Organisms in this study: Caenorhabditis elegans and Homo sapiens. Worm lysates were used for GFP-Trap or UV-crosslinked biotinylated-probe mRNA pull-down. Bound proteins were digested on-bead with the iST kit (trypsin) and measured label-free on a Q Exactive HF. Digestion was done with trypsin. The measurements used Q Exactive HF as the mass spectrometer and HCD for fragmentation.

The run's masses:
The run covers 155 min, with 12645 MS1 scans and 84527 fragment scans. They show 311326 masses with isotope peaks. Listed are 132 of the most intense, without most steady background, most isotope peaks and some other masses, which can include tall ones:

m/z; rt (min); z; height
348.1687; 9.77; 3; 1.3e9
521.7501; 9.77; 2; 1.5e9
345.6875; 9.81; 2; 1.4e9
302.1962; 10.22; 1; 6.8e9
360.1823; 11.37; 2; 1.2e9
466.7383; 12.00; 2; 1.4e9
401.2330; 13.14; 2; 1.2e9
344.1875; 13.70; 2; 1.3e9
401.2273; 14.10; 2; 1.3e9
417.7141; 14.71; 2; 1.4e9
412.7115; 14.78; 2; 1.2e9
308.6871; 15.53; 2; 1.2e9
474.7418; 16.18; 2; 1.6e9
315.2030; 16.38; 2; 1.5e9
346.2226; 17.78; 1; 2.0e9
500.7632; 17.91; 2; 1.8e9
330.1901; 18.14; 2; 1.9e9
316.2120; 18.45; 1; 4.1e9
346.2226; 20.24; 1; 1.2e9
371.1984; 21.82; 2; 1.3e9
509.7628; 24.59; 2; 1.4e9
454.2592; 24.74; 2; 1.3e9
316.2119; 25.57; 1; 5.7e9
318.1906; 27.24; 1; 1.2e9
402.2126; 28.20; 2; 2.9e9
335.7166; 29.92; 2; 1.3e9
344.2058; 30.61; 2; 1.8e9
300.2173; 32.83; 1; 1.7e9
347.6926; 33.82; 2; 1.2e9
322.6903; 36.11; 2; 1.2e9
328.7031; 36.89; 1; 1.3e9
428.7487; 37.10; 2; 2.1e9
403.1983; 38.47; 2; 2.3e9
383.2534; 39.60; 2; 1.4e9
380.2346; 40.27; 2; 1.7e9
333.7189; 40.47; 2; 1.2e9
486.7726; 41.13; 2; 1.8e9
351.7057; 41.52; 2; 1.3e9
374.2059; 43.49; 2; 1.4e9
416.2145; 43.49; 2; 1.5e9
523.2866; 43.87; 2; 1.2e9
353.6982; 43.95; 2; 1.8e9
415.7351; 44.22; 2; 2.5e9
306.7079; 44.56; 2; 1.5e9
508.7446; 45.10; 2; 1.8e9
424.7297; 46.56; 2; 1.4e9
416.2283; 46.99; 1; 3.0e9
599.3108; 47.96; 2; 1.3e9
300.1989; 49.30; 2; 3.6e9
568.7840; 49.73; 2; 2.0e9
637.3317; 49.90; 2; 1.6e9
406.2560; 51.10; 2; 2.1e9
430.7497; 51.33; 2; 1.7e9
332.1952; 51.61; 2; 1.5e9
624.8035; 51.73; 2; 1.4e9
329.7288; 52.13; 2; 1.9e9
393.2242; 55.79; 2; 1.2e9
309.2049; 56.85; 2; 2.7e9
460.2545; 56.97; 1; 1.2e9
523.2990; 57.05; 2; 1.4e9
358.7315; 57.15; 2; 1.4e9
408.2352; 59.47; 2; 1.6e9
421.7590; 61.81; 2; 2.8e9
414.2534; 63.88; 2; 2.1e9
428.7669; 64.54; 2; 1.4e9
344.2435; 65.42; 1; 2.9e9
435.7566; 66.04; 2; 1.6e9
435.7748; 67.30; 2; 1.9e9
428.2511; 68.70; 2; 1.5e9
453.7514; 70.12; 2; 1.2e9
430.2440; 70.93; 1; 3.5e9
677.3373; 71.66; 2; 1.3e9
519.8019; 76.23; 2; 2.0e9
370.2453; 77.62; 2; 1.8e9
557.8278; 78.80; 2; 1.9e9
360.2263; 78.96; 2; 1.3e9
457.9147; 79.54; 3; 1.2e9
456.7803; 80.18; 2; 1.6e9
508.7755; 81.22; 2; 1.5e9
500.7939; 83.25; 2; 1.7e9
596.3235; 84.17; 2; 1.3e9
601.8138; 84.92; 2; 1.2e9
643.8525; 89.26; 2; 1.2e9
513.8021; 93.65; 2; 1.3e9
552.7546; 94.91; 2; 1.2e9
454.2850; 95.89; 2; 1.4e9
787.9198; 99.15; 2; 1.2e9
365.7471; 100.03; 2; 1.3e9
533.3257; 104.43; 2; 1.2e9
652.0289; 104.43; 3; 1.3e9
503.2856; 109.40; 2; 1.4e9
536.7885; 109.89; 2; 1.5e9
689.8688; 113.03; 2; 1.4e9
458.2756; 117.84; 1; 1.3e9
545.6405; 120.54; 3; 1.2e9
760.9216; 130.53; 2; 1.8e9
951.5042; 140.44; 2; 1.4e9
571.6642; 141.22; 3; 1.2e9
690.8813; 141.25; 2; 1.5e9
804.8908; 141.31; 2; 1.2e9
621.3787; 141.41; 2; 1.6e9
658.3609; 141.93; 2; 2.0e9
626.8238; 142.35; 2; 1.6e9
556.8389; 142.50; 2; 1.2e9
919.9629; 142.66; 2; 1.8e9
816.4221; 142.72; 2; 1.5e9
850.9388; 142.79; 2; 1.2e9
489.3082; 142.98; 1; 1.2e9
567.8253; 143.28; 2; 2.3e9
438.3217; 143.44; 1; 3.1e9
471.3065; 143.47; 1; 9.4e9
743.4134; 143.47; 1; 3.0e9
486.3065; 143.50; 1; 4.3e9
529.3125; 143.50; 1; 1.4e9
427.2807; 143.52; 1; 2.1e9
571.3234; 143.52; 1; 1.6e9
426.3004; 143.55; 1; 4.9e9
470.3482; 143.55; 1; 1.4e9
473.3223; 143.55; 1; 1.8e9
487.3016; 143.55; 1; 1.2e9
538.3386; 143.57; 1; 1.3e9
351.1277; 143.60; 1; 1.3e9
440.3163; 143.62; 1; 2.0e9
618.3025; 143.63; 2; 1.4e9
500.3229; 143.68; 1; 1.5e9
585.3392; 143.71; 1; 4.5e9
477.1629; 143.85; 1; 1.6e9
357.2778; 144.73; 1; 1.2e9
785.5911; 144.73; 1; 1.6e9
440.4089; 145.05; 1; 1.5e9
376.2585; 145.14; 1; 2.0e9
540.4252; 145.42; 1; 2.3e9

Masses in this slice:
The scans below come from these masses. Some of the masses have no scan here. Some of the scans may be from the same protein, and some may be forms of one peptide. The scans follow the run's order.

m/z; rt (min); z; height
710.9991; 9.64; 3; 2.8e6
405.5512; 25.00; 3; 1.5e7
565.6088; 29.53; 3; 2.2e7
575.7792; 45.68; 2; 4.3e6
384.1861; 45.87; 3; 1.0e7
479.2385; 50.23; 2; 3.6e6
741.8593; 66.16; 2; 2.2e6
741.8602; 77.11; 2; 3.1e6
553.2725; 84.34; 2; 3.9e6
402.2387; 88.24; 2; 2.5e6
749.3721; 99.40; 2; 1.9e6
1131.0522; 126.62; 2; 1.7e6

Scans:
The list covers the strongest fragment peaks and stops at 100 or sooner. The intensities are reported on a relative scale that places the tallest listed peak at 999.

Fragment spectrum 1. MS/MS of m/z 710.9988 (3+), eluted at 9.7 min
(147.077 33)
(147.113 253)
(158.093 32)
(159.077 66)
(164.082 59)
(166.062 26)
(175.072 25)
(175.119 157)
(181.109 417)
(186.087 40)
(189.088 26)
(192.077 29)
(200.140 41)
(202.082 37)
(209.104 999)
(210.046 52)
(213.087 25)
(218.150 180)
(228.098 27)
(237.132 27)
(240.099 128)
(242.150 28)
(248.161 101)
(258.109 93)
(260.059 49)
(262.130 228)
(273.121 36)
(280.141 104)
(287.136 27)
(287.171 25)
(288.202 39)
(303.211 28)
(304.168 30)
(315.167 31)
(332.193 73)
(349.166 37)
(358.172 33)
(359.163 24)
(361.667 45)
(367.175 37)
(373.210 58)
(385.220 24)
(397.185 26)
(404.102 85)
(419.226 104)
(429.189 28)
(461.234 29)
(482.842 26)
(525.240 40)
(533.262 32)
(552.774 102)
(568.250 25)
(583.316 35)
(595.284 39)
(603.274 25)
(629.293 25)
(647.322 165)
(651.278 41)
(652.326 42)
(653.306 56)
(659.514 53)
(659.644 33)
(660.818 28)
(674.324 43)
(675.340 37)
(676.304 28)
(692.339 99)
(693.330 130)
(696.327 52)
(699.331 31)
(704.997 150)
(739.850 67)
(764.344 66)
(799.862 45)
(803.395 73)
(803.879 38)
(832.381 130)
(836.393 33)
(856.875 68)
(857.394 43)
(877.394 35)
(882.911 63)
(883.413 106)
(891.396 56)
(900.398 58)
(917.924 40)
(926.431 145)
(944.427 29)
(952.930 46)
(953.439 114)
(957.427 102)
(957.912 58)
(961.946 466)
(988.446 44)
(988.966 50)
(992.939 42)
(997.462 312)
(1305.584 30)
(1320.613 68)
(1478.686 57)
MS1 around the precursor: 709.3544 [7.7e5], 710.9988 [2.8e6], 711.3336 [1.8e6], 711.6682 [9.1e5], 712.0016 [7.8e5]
First choice: HAASTGQSASETRENANSNAK - firm, 99%
From: Mitochondrial import inner membrane translocase subunit tim-16 (F45G2.8, O62250)
Interpreted peaks: y1 = 147.11, y2 = 218.15, y3 = 332.19, y4 = 419.23, y5 = 533.26, y10++ = 552.77, y12 = 1320.61, y12++ = 660.82, y13++ = 696.33, y14 = 1478.69, y14++ = 739.85, y15++ = 803.88, y16++ = 832.38, y17++ = 882.91, y18++ = 926.43, y19++ = 961.95, y20++ = 997.46, b2 = 209.10, b3 = 280.14, b4 = 367.18, b6 = 525.24, b7 = 653.31, b15++ = 764.34, b16++ = 799.86, b17++ = 856.88, b18++ = 900.40, b19++ = 957.43, b20++ = 992.94, y2-H2O = 200.14, y3-NH3 = 315.17, y18-NH3++ = 917.92, y19-H2O++ = 952.93, y19-NH3++ = 953.44, y20-H2O++ = 988.45, b3-H2O = 262.13, b4-H2O = 349.17, b8-H2O++ = 361.67, b9-H2O++ = 397.19, b18-H2O++ = 891.40, a2 = 181.11, precursor-H2O+++ = 705.00, int. GQ-CO = 158.09, int. AS = 159.08, int. GQ = 186.09, int. ST = 189.09, int. NS = 202.08, int. GQS = 273.12, int. TGQ = 287.14, y17++ 13C = 883.41

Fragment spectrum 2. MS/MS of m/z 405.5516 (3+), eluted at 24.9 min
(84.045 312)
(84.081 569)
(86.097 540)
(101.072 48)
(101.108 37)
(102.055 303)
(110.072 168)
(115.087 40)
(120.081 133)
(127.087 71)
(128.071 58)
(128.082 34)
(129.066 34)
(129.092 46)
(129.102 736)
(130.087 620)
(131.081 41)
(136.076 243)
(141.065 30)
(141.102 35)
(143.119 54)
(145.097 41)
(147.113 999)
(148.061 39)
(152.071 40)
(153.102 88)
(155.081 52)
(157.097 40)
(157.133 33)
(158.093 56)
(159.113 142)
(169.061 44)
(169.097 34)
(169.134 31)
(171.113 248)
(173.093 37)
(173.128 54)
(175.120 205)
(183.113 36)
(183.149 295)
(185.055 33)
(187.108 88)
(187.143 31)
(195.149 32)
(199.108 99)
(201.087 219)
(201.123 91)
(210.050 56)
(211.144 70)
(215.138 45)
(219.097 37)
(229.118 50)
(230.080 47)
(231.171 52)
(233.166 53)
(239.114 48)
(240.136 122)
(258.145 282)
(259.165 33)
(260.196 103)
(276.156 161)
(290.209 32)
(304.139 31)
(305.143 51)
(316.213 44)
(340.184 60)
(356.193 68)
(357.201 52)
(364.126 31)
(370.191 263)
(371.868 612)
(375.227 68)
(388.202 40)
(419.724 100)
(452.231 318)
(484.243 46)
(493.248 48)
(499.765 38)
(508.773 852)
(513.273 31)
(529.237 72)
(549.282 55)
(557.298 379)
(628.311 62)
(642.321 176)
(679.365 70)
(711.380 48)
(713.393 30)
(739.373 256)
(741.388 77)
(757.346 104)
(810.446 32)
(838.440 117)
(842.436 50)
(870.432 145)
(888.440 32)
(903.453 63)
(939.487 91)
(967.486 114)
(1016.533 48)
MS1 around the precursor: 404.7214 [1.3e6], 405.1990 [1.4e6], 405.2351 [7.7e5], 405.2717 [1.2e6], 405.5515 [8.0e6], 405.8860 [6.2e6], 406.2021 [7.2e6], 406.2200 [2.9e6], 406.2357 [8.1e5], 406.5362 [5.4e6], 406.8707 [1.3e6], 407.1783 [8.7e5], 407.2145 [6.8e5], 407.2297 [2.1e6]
First choice: TPLNREEVEK - firm, 99%
From: Mitochondrial import inner membrane translocase subunit tim-16 (F45G2.8, O62250)
Interpreted peaks: y1 = 147.11, y2 = 276.16, y3 = 375.23, y7 = 903.45, y7++ = 452.23, y8 = 1016.53, y8++ = 508.77, y9++ = 557.30, y9+++ = 371.87, b2 = 199.11, b6 = 711.38, b6++ = 356.19, b8 = 939.49, y1-H2O = 129.10, y1-NH3 = 130.09, y2-H2O = 258.15, y8-H2O++ = 499.77, a2 = 171.11, int. NREE = 529.24, int. PLNREE = 739.37, immonium E-H2O = 84.05, immonium K-NH3 = 84.08, immonium L/I = 86.10, immonium K = 101.11, immonium E = 102.06

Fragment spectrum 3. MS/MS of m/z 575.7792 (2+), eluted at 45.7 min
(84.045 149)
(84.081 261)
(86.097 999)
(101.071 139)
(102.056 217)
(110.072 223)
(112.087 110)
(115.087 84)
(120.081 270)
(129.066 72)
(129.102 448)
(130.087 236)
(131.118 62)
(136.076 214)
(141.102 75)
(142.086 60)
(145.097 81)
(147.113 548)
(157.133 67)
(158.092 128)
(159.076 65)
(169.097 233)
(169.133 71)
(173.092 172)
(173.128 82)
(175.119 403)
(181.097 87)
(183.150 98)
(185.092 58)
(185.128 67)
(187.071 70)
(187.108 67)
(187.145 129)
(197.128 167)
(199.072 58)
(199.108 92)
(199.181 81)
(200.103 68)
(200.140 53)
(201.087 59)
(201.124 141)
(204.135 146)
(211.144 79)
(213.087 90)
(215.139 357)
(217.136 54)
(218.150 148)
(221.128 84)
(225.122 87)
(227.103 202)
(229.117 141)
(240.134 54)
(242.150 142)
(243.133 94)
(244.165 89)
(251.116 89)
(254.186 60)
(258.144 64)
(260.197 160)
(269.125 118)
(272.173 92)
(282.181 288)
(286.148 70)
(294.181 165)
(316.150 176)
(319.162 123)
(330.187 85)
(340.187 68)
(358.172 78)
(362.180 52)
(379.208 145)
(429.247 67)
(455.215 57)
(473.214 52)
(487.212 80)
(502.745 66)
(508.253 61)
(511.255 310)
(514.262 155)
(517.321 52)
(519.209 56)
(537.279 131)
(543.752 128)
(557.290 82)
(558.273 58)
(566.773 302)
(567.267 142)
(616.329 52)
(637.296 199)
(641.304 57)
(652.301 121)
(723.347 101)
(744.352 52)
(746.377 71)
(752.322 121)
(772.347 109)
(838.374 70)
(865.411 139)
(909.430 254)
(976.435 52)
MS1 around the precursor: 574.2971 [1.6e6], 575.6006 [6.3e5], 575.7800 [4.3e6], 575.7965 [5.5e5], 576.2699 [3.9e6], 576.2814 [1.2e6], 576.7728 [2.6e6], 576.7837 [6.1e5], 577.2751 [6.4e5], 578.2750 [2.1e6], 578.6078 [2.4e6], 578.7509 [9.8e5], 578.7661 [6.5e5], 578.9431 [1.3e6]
First choice: ERIDEEFGR - firm, 99%
From: Mitochondrial import inner membrane translocase subunit tim-16 (F45G2.8, O62250)
Interpreted peaks: y1 = 175.12, y3 = 379.21, y4 = 508.25, y5 = 637.30, y6 = 752.32, y7 = 865.41, y8++ = 511.26, b2 = 286.15, b4 = 514.26, b6 = 772.35, b8 = 976.44, y1-NH3 = 158.09, y3-NH3 = 362.18, y8-NH3++ = 502.75, b2-NH3 = 269.13, a1 = 102.06, a6 = 744.35, precursor-H2O++ = 566.77, precursor-NH3++ = 567.27, immonium E-H2O = 84.05, immonium L/I = 86.10, immonium R-NH3 = 112.09, immonium F = 120.08

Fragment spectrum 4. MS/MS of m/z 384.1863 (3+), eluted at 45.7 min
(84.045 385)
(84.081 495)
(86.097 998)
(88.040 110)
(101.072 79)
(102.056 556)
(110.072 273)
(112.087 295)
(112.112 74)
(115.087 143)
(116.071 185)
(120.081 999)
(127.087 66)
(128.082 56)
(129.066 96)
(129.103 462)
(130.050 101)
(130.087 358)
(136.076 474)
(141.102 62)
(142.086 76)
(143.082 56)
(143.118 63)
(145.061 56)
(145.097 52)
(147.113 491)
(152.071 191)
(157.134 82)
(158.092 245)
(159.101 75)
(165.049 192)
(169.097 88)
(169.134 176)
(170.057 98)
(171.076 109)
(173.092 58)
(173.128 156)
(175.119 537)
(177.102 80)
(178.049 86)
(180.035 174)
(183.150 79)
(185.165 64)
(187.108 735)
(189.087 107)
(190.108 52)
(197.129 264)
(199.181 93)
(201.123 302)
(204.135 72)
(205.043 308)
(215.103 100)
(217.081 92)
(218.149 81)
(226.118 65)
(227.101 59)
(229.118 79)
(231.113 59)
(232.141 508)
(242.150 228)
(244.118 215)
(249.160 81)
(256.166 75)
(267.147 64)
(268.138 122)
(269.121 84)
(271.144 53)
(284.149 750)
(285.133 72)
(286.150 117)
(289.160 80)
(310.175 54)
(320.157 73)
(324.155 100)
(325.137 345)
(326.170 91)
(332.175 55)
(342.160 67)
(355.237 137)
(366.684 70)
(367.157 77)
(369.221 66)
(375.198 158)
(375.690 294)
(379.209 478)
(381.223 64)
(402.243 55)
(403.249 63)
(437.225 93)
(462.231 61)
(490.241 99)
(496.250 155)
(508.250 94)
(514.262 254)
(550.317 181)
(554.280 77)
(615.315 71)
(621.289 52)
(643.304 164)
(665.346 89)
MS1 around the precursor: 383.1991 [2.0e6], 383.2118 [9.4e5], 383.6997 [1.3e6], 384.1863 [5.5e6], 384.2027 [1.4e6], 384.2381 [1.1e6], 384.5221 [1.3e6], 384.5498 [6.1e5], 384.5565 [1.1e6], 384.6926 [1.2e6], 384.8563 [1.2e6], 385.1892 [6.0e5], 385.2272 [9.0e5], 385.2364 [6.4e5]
Same neutral mass as scan 3, in a different charge state and at about the same time. The peaks in common include scan 3's b2, b4, y1, y3 and y4.
First choice: ERIDEEFGR - good, 90%
From: Mitochondrial import inner membrane translocase subunit tim-16 (F45G2.8, O62250)
Interpreted peaks: y1 = 175.12, y2 = 232.14, y3 = 379.21, y3++ = 190.11, y4 = 508.25, b2 = 286.15, b4 = 514.26, b5 = 643.30, y1-NH3 = 158.09, y4-H2O = 490.24, b2-H2O = 268.14, b2-NH3 = 269.12, b3-H2O = 381.22, b4-H2O = 496.25, a1 = 102.06, immonium E-H2O = 84.05, immonium L/I = 86.10, immonium D = 88.04, immonium R-NH3 = 112.09, immonium F = 120.08

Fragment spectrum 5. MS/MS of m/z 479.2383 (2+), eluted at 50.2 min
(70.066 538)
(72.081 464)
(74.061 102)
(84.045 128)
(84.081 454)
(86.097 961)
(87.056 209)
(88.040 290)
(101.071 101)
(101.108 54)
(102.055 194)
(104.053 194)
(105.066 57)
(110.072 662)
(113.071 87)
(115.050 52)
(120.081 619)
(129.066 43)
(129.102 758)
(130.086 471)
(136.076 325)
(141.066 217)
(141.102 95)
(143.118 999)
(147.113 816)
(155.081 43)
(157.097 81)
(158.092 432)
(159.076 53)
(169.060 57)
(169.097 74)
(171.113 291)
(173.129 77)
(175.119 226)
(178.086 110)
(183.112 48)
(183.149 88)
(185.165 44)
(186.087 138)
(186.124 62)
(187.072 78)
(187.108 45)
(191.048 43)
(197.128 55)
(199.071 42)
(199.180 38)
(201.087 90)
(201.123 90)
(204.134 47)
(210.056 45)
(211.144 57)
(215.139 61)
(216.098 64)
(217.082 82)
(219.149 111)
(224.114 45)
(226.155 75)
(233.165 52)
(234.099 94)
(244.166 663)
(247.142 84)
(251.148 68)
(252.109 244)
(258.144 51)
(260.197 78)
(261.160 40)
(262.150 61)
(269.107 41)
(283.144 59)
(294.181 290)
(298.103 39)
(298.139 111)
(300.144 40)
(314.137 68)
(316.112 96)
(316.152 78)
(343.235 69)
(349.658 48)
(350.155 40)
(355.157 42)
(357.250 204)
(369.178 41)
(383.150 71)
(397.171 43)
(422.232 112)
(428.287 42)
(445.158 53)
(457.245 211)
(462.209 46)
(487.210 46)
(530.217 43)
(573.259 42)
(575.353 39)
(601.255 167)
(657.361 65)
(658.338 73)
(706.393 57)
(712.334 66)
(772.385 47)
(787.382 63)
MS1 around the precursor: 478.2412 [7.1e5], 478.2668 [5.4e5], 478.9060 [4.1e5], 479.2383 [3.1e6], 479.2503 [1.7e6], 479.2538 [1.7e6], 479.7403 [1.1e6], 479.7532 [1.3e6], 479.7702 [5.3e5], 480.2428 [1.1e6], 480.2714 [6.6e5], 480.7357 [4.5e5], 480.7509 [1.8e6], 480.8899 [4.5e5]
First choice: NADTVYFK - good, 95%
From: Neuroglian (sax-7, Q53U87)
Interpreted peaks: y1 = 147.11, y2 = 294.18, y3 = 457.25, y5 = 657.36, y6 = 772.39, b2 = 186.09, y1-H2O = 129.10, y1-NH3 = 130.09, b2-NH3 = 169.06, a1 = 87.06, a2 = 158.09, int. DTV-H2O = 298.14, int. DTV = 316.15, immonium V = 72.08, immonium T = 74.06, immonium K-NH3 = 84.08, immonium D = 88.04, immonium K = 101.11, immonium F = 120.08, immonium Y = 136.08
Probable second peptide in the scan: GGHMFAPLK, charge 2, m/z 479.25; its peaks: b2 = 115.05, b3 = 252.11, y2 = 260.20, y3 = 357.25, b4 = 383.15, y4 = 428.29, b5 = 530.22, y5 = 575.35, b6 = 601.26, y6 = 706.39

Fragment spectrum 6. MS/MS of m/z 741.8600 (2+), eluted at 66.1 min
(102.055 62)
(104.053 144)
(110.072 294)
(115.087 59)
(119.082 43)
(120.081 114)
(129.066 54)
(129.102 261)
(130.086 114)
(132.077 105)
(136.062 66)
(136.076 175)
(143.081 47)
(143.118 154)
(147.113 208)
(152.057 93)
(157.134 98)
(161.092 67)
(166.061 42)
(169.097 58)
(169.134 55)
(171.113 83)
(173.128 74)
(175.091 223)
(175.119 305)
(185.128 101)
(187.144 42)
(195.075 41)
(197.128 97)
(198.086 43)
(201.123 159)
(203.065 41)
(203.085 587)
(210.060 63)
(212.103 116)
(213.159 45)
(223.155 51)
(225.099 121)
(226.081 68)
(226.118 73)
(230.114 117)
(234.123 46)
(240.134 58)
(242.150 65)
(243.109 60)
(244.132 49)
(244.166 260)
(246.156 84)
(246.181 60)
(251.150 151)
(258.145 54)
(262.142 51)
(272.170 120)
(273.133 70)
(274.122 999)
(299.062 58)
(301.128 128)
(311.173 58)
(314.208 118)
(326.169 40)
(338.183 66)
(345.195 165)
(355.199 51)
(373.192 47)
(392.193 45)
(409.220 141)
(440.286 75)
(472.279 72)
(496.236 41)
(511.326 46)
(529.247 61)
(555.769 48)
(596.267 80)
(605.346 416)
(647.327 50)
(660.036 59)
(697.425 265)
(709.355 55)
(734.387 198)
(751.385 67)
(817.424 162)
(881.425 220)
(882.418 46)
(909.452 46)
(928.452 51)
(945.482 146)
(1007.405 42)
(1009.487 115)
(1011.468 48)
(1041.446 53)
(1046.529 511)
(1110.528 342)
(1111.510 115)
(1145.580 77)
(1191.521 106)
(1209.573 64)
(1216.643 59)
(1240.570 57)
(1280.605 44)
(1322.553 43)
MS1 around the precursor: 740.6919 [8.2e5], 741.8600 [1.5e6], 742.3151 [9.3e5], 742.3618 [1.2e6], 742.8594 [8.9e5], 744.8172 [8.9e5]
First choice: MAAVTQM[Oxidation]EPVYAR - firm, 99%
From: Aminopeptidase (anp-1, Q22317)
Interpreted peaks: y1 = 175.12, y2 = 246.16, y3 = 409.22, y5 = 605.35, y6 = 734.39, y7 = 881.43, y8 = 1009.49, y9 = 1110.53, y9++ = 555.77, y10 = 1209.57, b2 = 203.09, b3 = 274.12, b4 = 373.19, y3-NH3 = 392.19, y7-CH4SO = 817.42, y8-CH4SO = 945.48, y8-H2O++ = 496.24, y9-CH4SO = 1046.53, a2 = 175.09, a4 = 345.20, int. AAV = 242.15, int. EPV = 326.17, immonium E = 102.06, immonium M = 104.05, immonium Y = 136.08

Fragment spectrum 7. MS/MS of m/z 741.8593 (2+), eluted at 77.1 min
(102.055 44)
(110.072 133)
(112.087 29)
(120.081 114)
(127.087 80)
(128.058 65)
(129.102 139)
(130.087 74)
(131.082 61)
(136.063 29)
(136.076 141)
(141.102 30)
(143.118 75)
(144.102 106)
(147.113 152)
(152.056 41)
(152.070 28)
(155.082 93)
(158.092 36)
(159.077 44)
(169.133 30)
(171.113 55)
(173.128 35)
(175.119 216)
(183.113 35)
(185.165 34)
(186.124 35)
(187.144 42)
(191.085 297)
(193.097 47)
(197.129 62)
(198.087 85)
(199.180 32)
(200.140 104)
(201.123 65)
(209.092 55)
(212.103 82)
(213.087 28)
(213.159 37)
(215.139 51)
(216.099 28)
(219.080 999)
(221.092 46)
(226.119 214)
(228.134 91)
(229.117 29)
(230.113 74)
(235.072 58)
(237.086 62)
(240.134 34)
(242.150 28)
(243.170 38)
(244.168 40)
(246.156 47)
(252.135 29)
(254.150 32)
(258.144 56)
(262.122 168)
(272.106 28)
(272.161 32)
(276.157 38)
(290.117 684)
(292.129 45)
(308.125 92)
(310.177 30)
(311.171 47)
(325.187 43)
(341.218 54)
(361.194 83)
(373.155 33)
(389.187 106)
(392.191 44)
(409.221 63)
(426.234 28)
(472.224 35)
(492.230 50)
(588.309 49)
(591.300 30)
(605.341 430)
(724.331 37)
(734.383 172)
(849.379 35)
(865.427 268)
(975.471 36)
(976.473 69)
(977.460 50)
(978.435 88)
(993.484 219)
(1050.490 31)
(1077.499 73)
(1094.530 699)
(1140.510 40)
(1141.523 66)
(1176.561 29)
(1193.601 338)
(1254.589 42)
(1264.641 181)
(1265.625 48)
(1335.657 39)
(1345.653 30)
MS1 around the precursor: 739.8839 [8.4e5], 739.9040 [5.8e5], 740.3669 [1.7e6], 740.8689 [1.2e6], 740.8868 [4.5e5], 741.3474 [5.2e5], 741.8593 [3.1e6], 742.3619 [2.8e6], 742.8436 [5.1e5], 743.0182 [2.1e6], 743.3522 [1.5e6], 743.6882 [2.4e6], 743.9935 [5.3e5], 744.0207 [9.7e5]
Same precursor as scan 6, but 11 min later. A modification may sit on another residue here, which would move the fragments between the two sites. Recurring here: scan 6's y1, y2, y3, y5 and y6.
First choice: M[Oxidation]AAVTQMEPVYAR - firm, 99%
From: Aminopeptidase (anp-1, Q22317)
Interpreted peaks: y1 = 175.12, y2 = 246.16, y3 = 409.22, y5 = 605.34, y6 = 734.38, y7 = 865.43, y8 = 993.48, y9 = 1094.53, y10 = 1193.60, y11 = 1264.64, b2 = 219.08, b3 = 290.12, b4 = 389.19, y1-NH3 = 158.09, y3-NH3 = 392.19, y5-NH3 = 588.31, y8-H2O = 975.47, y9-NH3 = 1077.50, b2-CH4SO = 155.08, b3-CH4SO = 226.12, b3-H2O = 272.11, b4-CH4SO = 325.19, b5-CH4SO = 426.23, b5-H2O = 472.22, a2 = 191.09, a3 = 262.12, a4 = 361.19, int. AV-CO = 143.12, int. PV-CO = 169.13, int. AV = 171.11, int. VT-CO = 173.13, int. VT-H2O = 183.11, int. PV = 197.13, int. VT = 201.12, int. TQ-H2O = 212.10, int. TQ = 230.11, int. AAV = 242.15, int. AVT-H2O = 254.15, int. AVT = 272.16, immonium E = 102.06, immonium R-NH3 = 112.09, immonium Y = 136.08

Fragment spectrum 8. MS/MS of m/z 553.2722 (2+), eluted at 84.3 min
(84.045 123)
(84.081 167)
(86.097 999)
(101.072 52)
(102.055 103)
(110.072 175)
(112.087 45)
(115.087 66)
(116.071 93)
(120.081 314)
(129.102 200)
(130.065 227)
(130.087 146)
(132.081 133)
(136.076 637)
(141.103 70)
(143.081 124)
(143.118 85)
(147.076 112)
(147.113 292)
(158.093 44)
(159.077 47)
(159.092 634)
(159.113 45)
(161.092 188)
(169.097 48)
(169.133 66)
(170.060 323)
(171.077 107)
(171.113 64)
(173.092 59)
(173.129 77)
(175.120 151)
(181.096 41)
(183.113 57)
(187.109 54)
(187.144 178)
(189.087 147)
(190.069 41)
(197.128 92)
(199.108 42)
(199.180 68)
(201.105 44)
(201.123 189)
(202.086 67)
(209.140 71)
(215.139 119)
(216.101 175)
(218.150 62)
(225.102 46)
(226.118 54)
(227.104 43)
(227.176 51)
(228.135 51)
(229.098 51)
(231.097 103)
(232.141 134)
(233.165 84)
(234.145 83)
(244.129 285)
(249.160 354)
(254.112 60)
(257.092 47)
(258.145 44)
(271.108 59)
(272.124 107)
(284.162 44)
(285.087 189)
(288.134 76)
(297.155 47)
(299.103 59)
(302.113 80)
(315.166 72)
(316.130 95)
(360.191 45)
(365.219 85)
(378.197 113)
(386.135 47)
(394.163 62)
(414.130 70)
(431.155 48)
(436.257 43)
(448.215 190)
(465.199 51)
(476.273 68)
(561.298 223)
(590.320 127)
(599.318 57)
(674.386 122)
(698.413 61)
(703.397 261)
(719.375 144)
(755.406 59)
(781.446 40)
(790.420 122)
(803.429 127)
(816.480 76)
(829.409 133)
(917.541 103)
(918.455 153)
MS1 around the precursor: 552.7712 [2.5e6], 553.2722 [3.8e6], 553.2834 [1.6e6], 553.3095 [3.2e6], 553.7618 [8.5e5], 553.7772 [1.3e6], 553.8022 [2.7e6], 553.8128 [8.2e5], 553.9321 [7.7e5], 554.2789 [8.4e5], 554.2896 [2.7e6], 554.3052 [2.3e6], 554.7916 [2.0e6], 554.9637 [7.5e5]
First choice: WDELLSEGR with an M+1 precursor - good, 90% / WEAPMISGSK - speculative, 5%
More than one peptide fits the precursor and some of the fragments.
Interpreted peaks under the best match: y1 = 175.12, y2 = 232.14, y4 = 448.22, y5 = 561.30, y6 = 674.39, y7 = 803.43, y8 = 918.46, b2 = 302.11, b3 = 431.16, y1-NH3 = 158.09, y4-NH3++ = 216.10, immonium E-H2O = 84.05, immonium L/I = 86.10, immonium E = 102.06, immonium R-NH3 = 112.09, immonium W = 159.09

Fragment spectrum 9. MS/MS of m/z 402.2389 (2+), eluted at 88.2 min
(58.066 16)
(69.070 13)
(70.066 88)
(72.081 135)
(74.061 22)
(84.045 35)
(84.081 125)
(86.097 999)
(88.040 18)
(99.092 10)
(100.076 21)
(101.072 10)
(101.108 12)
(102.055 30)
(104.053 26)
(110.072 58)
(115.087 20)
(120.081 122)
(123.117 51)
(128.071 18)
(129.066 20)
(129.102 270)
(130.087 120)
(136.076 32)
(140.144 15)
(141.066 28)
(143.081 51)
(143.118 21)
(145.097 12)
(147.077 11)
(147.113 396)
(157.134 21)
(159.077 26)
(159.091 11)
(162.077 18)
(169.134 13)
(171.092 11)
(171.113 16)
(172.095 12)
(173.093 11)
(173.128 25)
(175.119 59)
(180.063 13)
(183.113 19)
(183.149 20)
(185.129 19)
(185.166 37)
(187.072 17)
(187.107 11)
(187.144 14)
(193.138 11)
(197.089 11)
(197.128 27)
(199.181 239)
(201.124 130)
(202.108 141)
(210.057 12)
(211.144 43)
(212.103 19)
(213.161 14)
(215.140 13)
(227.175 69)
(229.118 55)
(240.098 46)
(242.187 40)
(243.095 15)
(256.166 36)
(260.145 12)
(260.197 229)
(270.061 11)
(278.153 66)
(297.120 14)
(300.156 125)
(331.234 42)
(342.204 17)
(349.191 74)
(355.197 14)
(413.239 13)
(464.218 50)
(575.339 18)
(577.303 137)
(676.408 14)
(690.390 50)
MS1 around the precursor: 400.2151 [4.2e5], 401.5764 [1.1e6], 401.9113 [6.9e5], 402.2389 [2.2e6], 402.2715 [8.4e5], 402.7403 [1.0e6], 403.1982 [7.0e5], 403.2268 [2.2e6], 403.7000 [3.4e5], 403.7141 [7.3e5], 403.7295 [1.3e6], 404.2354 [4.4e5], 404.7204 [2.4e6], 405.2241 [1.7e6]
First choice: LLLDAMK - good, 95%
From: Aminopeptidase (anp-1, Q22317)
Interpreted peaks: y1 = 147.11, y2 = 278.15, y3 = 349.19, y4 = 464.22, y5 = 577.30, y6 = 690.39, b2 = 227.18, y1-H2O = 129.10, y1-NH3 = 130.09, a2 = 199.18, int. DA-CO = 159.08, int. DA = 187.07, int. LD-CO = 201.12, int. LD = 229.12, int. LDA = 300.16, int. LLD = 342.20, int. LLDA = 413.24, immonium K-NH3 = 84.08, immonium L/I = 86.10, immonium D = 88.04, immonium K = 101.11, immonium M = 104.05

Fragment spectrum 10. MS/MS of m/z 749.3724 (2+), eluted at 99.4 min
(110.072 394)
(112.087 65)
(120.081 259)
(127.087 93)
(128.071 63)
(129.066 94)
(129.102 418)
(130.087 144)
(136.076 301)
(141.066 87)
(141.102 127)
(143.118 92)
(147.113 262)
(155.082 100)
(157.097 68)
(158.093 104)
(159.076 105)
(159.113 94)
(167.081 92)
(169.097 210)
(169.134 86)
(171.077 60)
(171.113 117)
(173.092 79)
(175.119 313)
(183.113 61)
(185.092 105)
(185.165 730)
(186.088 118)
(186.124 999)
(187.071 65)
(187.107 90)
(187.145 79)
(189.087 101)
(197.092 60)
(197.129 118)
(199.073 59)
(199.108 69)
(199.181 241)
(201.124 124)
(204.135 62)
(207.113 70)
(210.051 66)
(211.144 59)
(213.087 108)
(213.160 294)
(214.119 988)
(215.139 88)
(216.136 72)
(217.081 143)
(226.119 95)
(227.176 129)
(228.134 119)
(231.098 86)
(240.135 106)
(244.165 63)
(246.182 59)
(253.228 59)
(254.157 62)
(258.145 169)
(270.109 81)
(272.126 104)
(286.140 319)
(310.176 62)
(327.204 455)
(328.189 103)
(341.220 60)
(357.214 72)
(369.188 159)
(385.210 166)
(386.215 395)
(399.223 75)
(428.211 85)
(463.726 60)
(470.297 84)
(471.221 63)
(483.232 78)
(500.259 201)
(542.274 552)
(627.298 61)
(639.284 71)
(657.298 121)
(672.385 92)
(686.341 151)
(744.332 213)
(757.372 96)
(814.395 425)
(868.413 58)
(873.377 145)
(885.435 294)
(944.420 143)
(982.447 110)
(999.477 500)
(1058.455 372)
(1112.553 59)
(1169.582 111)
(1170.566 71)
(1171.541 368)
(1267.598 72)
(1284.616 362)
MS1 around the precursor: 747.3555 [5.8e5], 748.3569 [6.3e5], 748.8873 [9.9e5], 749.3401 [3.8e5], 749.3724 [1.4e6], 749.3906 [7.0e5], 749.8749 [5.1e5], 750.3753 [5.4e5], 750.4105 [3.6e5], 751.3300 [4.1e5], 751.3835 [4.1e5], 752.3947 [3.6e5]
First choice: NVIINAESN[Deamidated]GFYR - firm, 99%
From: Aminopeptidase (anp-1, Q22317)
Interpreted peaks: y1 = 175.12, y4 = 542.27, y5 = 657.30, y6 = 744.33, y7 = 873.38, y8 = 944.42, y9 = 1058.46, y10 = 1171.54, y11 = 1284.62, b2 = 214.12, b3 = 327.20, y1-NH3 = 158.09, y11-NH3 = 1267.60, b2-NH3 = 197.09, b3-NH3 = 310.18, a2 = 186.12, int. IIN = 341.22, immonium R-NH3 = 112.09, immonium F = 120.08, immonium Y = 136.08

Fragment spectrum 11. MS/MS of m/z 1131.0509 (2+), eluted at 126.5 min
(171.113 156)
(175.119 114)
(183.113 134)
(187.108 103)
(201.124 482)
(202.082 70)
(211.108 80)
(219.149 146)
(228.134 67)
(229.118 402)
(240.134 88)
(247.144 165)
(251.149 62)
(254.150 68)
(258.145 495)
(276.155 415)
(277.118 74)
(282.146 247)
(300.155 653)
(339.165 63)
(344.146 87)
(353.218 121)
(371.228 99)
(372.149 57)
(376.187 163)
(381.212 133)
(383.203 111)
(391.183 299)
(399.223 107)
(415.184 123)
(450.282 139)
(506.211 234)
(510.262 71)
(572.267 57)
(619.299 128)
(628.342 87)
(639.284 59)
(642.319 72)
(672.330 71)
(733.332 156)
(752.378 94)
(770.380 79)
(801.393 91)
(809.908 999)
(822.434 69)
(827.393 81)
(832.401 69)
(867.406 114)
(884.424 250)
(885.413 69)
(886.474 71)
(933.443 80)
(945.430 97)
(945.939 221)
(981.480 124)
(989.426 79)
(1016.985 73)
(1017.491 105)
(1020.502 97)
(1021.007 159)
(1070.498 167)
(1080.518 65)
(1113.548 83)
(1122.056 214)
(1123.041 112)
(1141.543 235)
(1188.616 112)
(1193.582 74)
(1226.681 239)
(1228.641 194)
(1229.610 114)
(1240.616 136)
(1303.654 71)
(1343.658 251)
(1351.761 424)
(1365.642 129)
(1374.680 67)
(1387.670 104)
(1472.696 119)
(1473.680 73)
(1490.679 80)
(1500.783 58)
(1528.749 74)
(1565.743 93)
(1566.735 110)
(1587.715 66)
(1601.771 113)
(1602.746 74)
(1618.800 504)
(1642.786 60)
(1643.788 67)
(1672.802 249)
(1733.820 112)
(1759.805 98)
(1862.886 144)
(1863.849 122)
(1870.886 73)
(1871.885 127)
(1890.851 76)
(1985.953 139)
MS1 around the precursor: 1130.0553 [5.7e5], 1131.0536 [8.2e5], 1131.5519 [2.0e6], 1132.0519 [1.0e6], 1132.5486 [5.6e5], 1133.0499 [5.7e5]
First choice: EVAVEDPFADRVTVNLDDEK - firm, 99%
From: Neuroglian (sax-7, Q53U87)
Interpreted peaks: y2 = 276.16, y3 = 391.18, y4 = 506.21, y5 = 619.30, y6 = 733.33, y7 = 832.40, y8 = 933.44, y10 = 1188.62, y11 = 1303.65, y12 = 1374.68, y14 = 1618.80, y14++ = 809.91, y15 = 1733.82, y15++ = 867.41, y16 = 1862.89, y17++ = 981.48, y18++ = 1016.99, b2 = 229.12, b3 = 300.16, b4 = 399.22, b14 = 1528.75, b15 = 1642.79, b17 = 1870.89, b18 = 1985.95, y2-H2O = 258.15, y13-H2O++ = 752.38, y14-NH3 = 1601.77, y14-NH3++ = 801.39, b2-H2O = 211.11, b3-H2O = 282.15, b4-H2O = 381.21, b5-H2O = 510.26, a2 = 201.12, a4 = 371.23, precursor-H2O++ = 1122.06, int. VA = 171.11, int. NL = 228.13, int. VED = 344.15, int. AVED = 415.18, y18++ 13C = 1017.49, b15 13C = 1643.79, b17 13C = 1871.89

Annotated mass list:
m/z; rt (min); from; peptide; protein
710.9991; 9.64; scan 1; HAASTGQSASETRENANSNAK; F45G2.8
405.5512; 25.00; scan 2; TPLNREEVEK; F45G2.8
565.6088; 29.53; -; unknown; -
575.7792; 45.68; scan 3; ERIDEEFGR; F45G2.8
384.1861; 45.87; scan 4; ERIDEEFGR; F45G2.8
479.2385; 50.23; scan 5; NADTVYFK; sax-7
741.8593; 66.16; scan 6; MAAVTQM[Oxidation]EPVYAR; anp-1
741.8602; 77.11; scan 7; M[Oxidation]AAVTQMEPVYAR; anp-1
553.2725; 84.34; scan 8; WDELLSEGR with an M+1 precursor; -
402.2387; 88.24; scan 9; LLLDAMK; anp-1
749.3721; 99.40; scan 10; NVIINAESN[Deamidated]GFYR; anp-1
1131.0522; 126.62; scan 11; EVAVEDPFADRVTVNLDDEK; sax-7

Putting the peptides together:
- Scans 1, 2, 3 and 4: 3 peptides of Mitochondrial import inner membrane translocase subunit tim-16 (F45G2.8, O62250). These scans cover residues 39-59, 75-84 and 112-120 of its 136 residues.
- Scans 5 and 11: 2 peptides of Neuroglian (sax-7, Q53U87). These scans cover residues 35-42 and 806-825 of its 1331 residues.
- Scans 6, 7, 9 and 10: 3 peptides of Aminopeptidase (anp-1, Q22317). These scans cover residues 219-231, 631-643 and 865-871 of its 988 residues.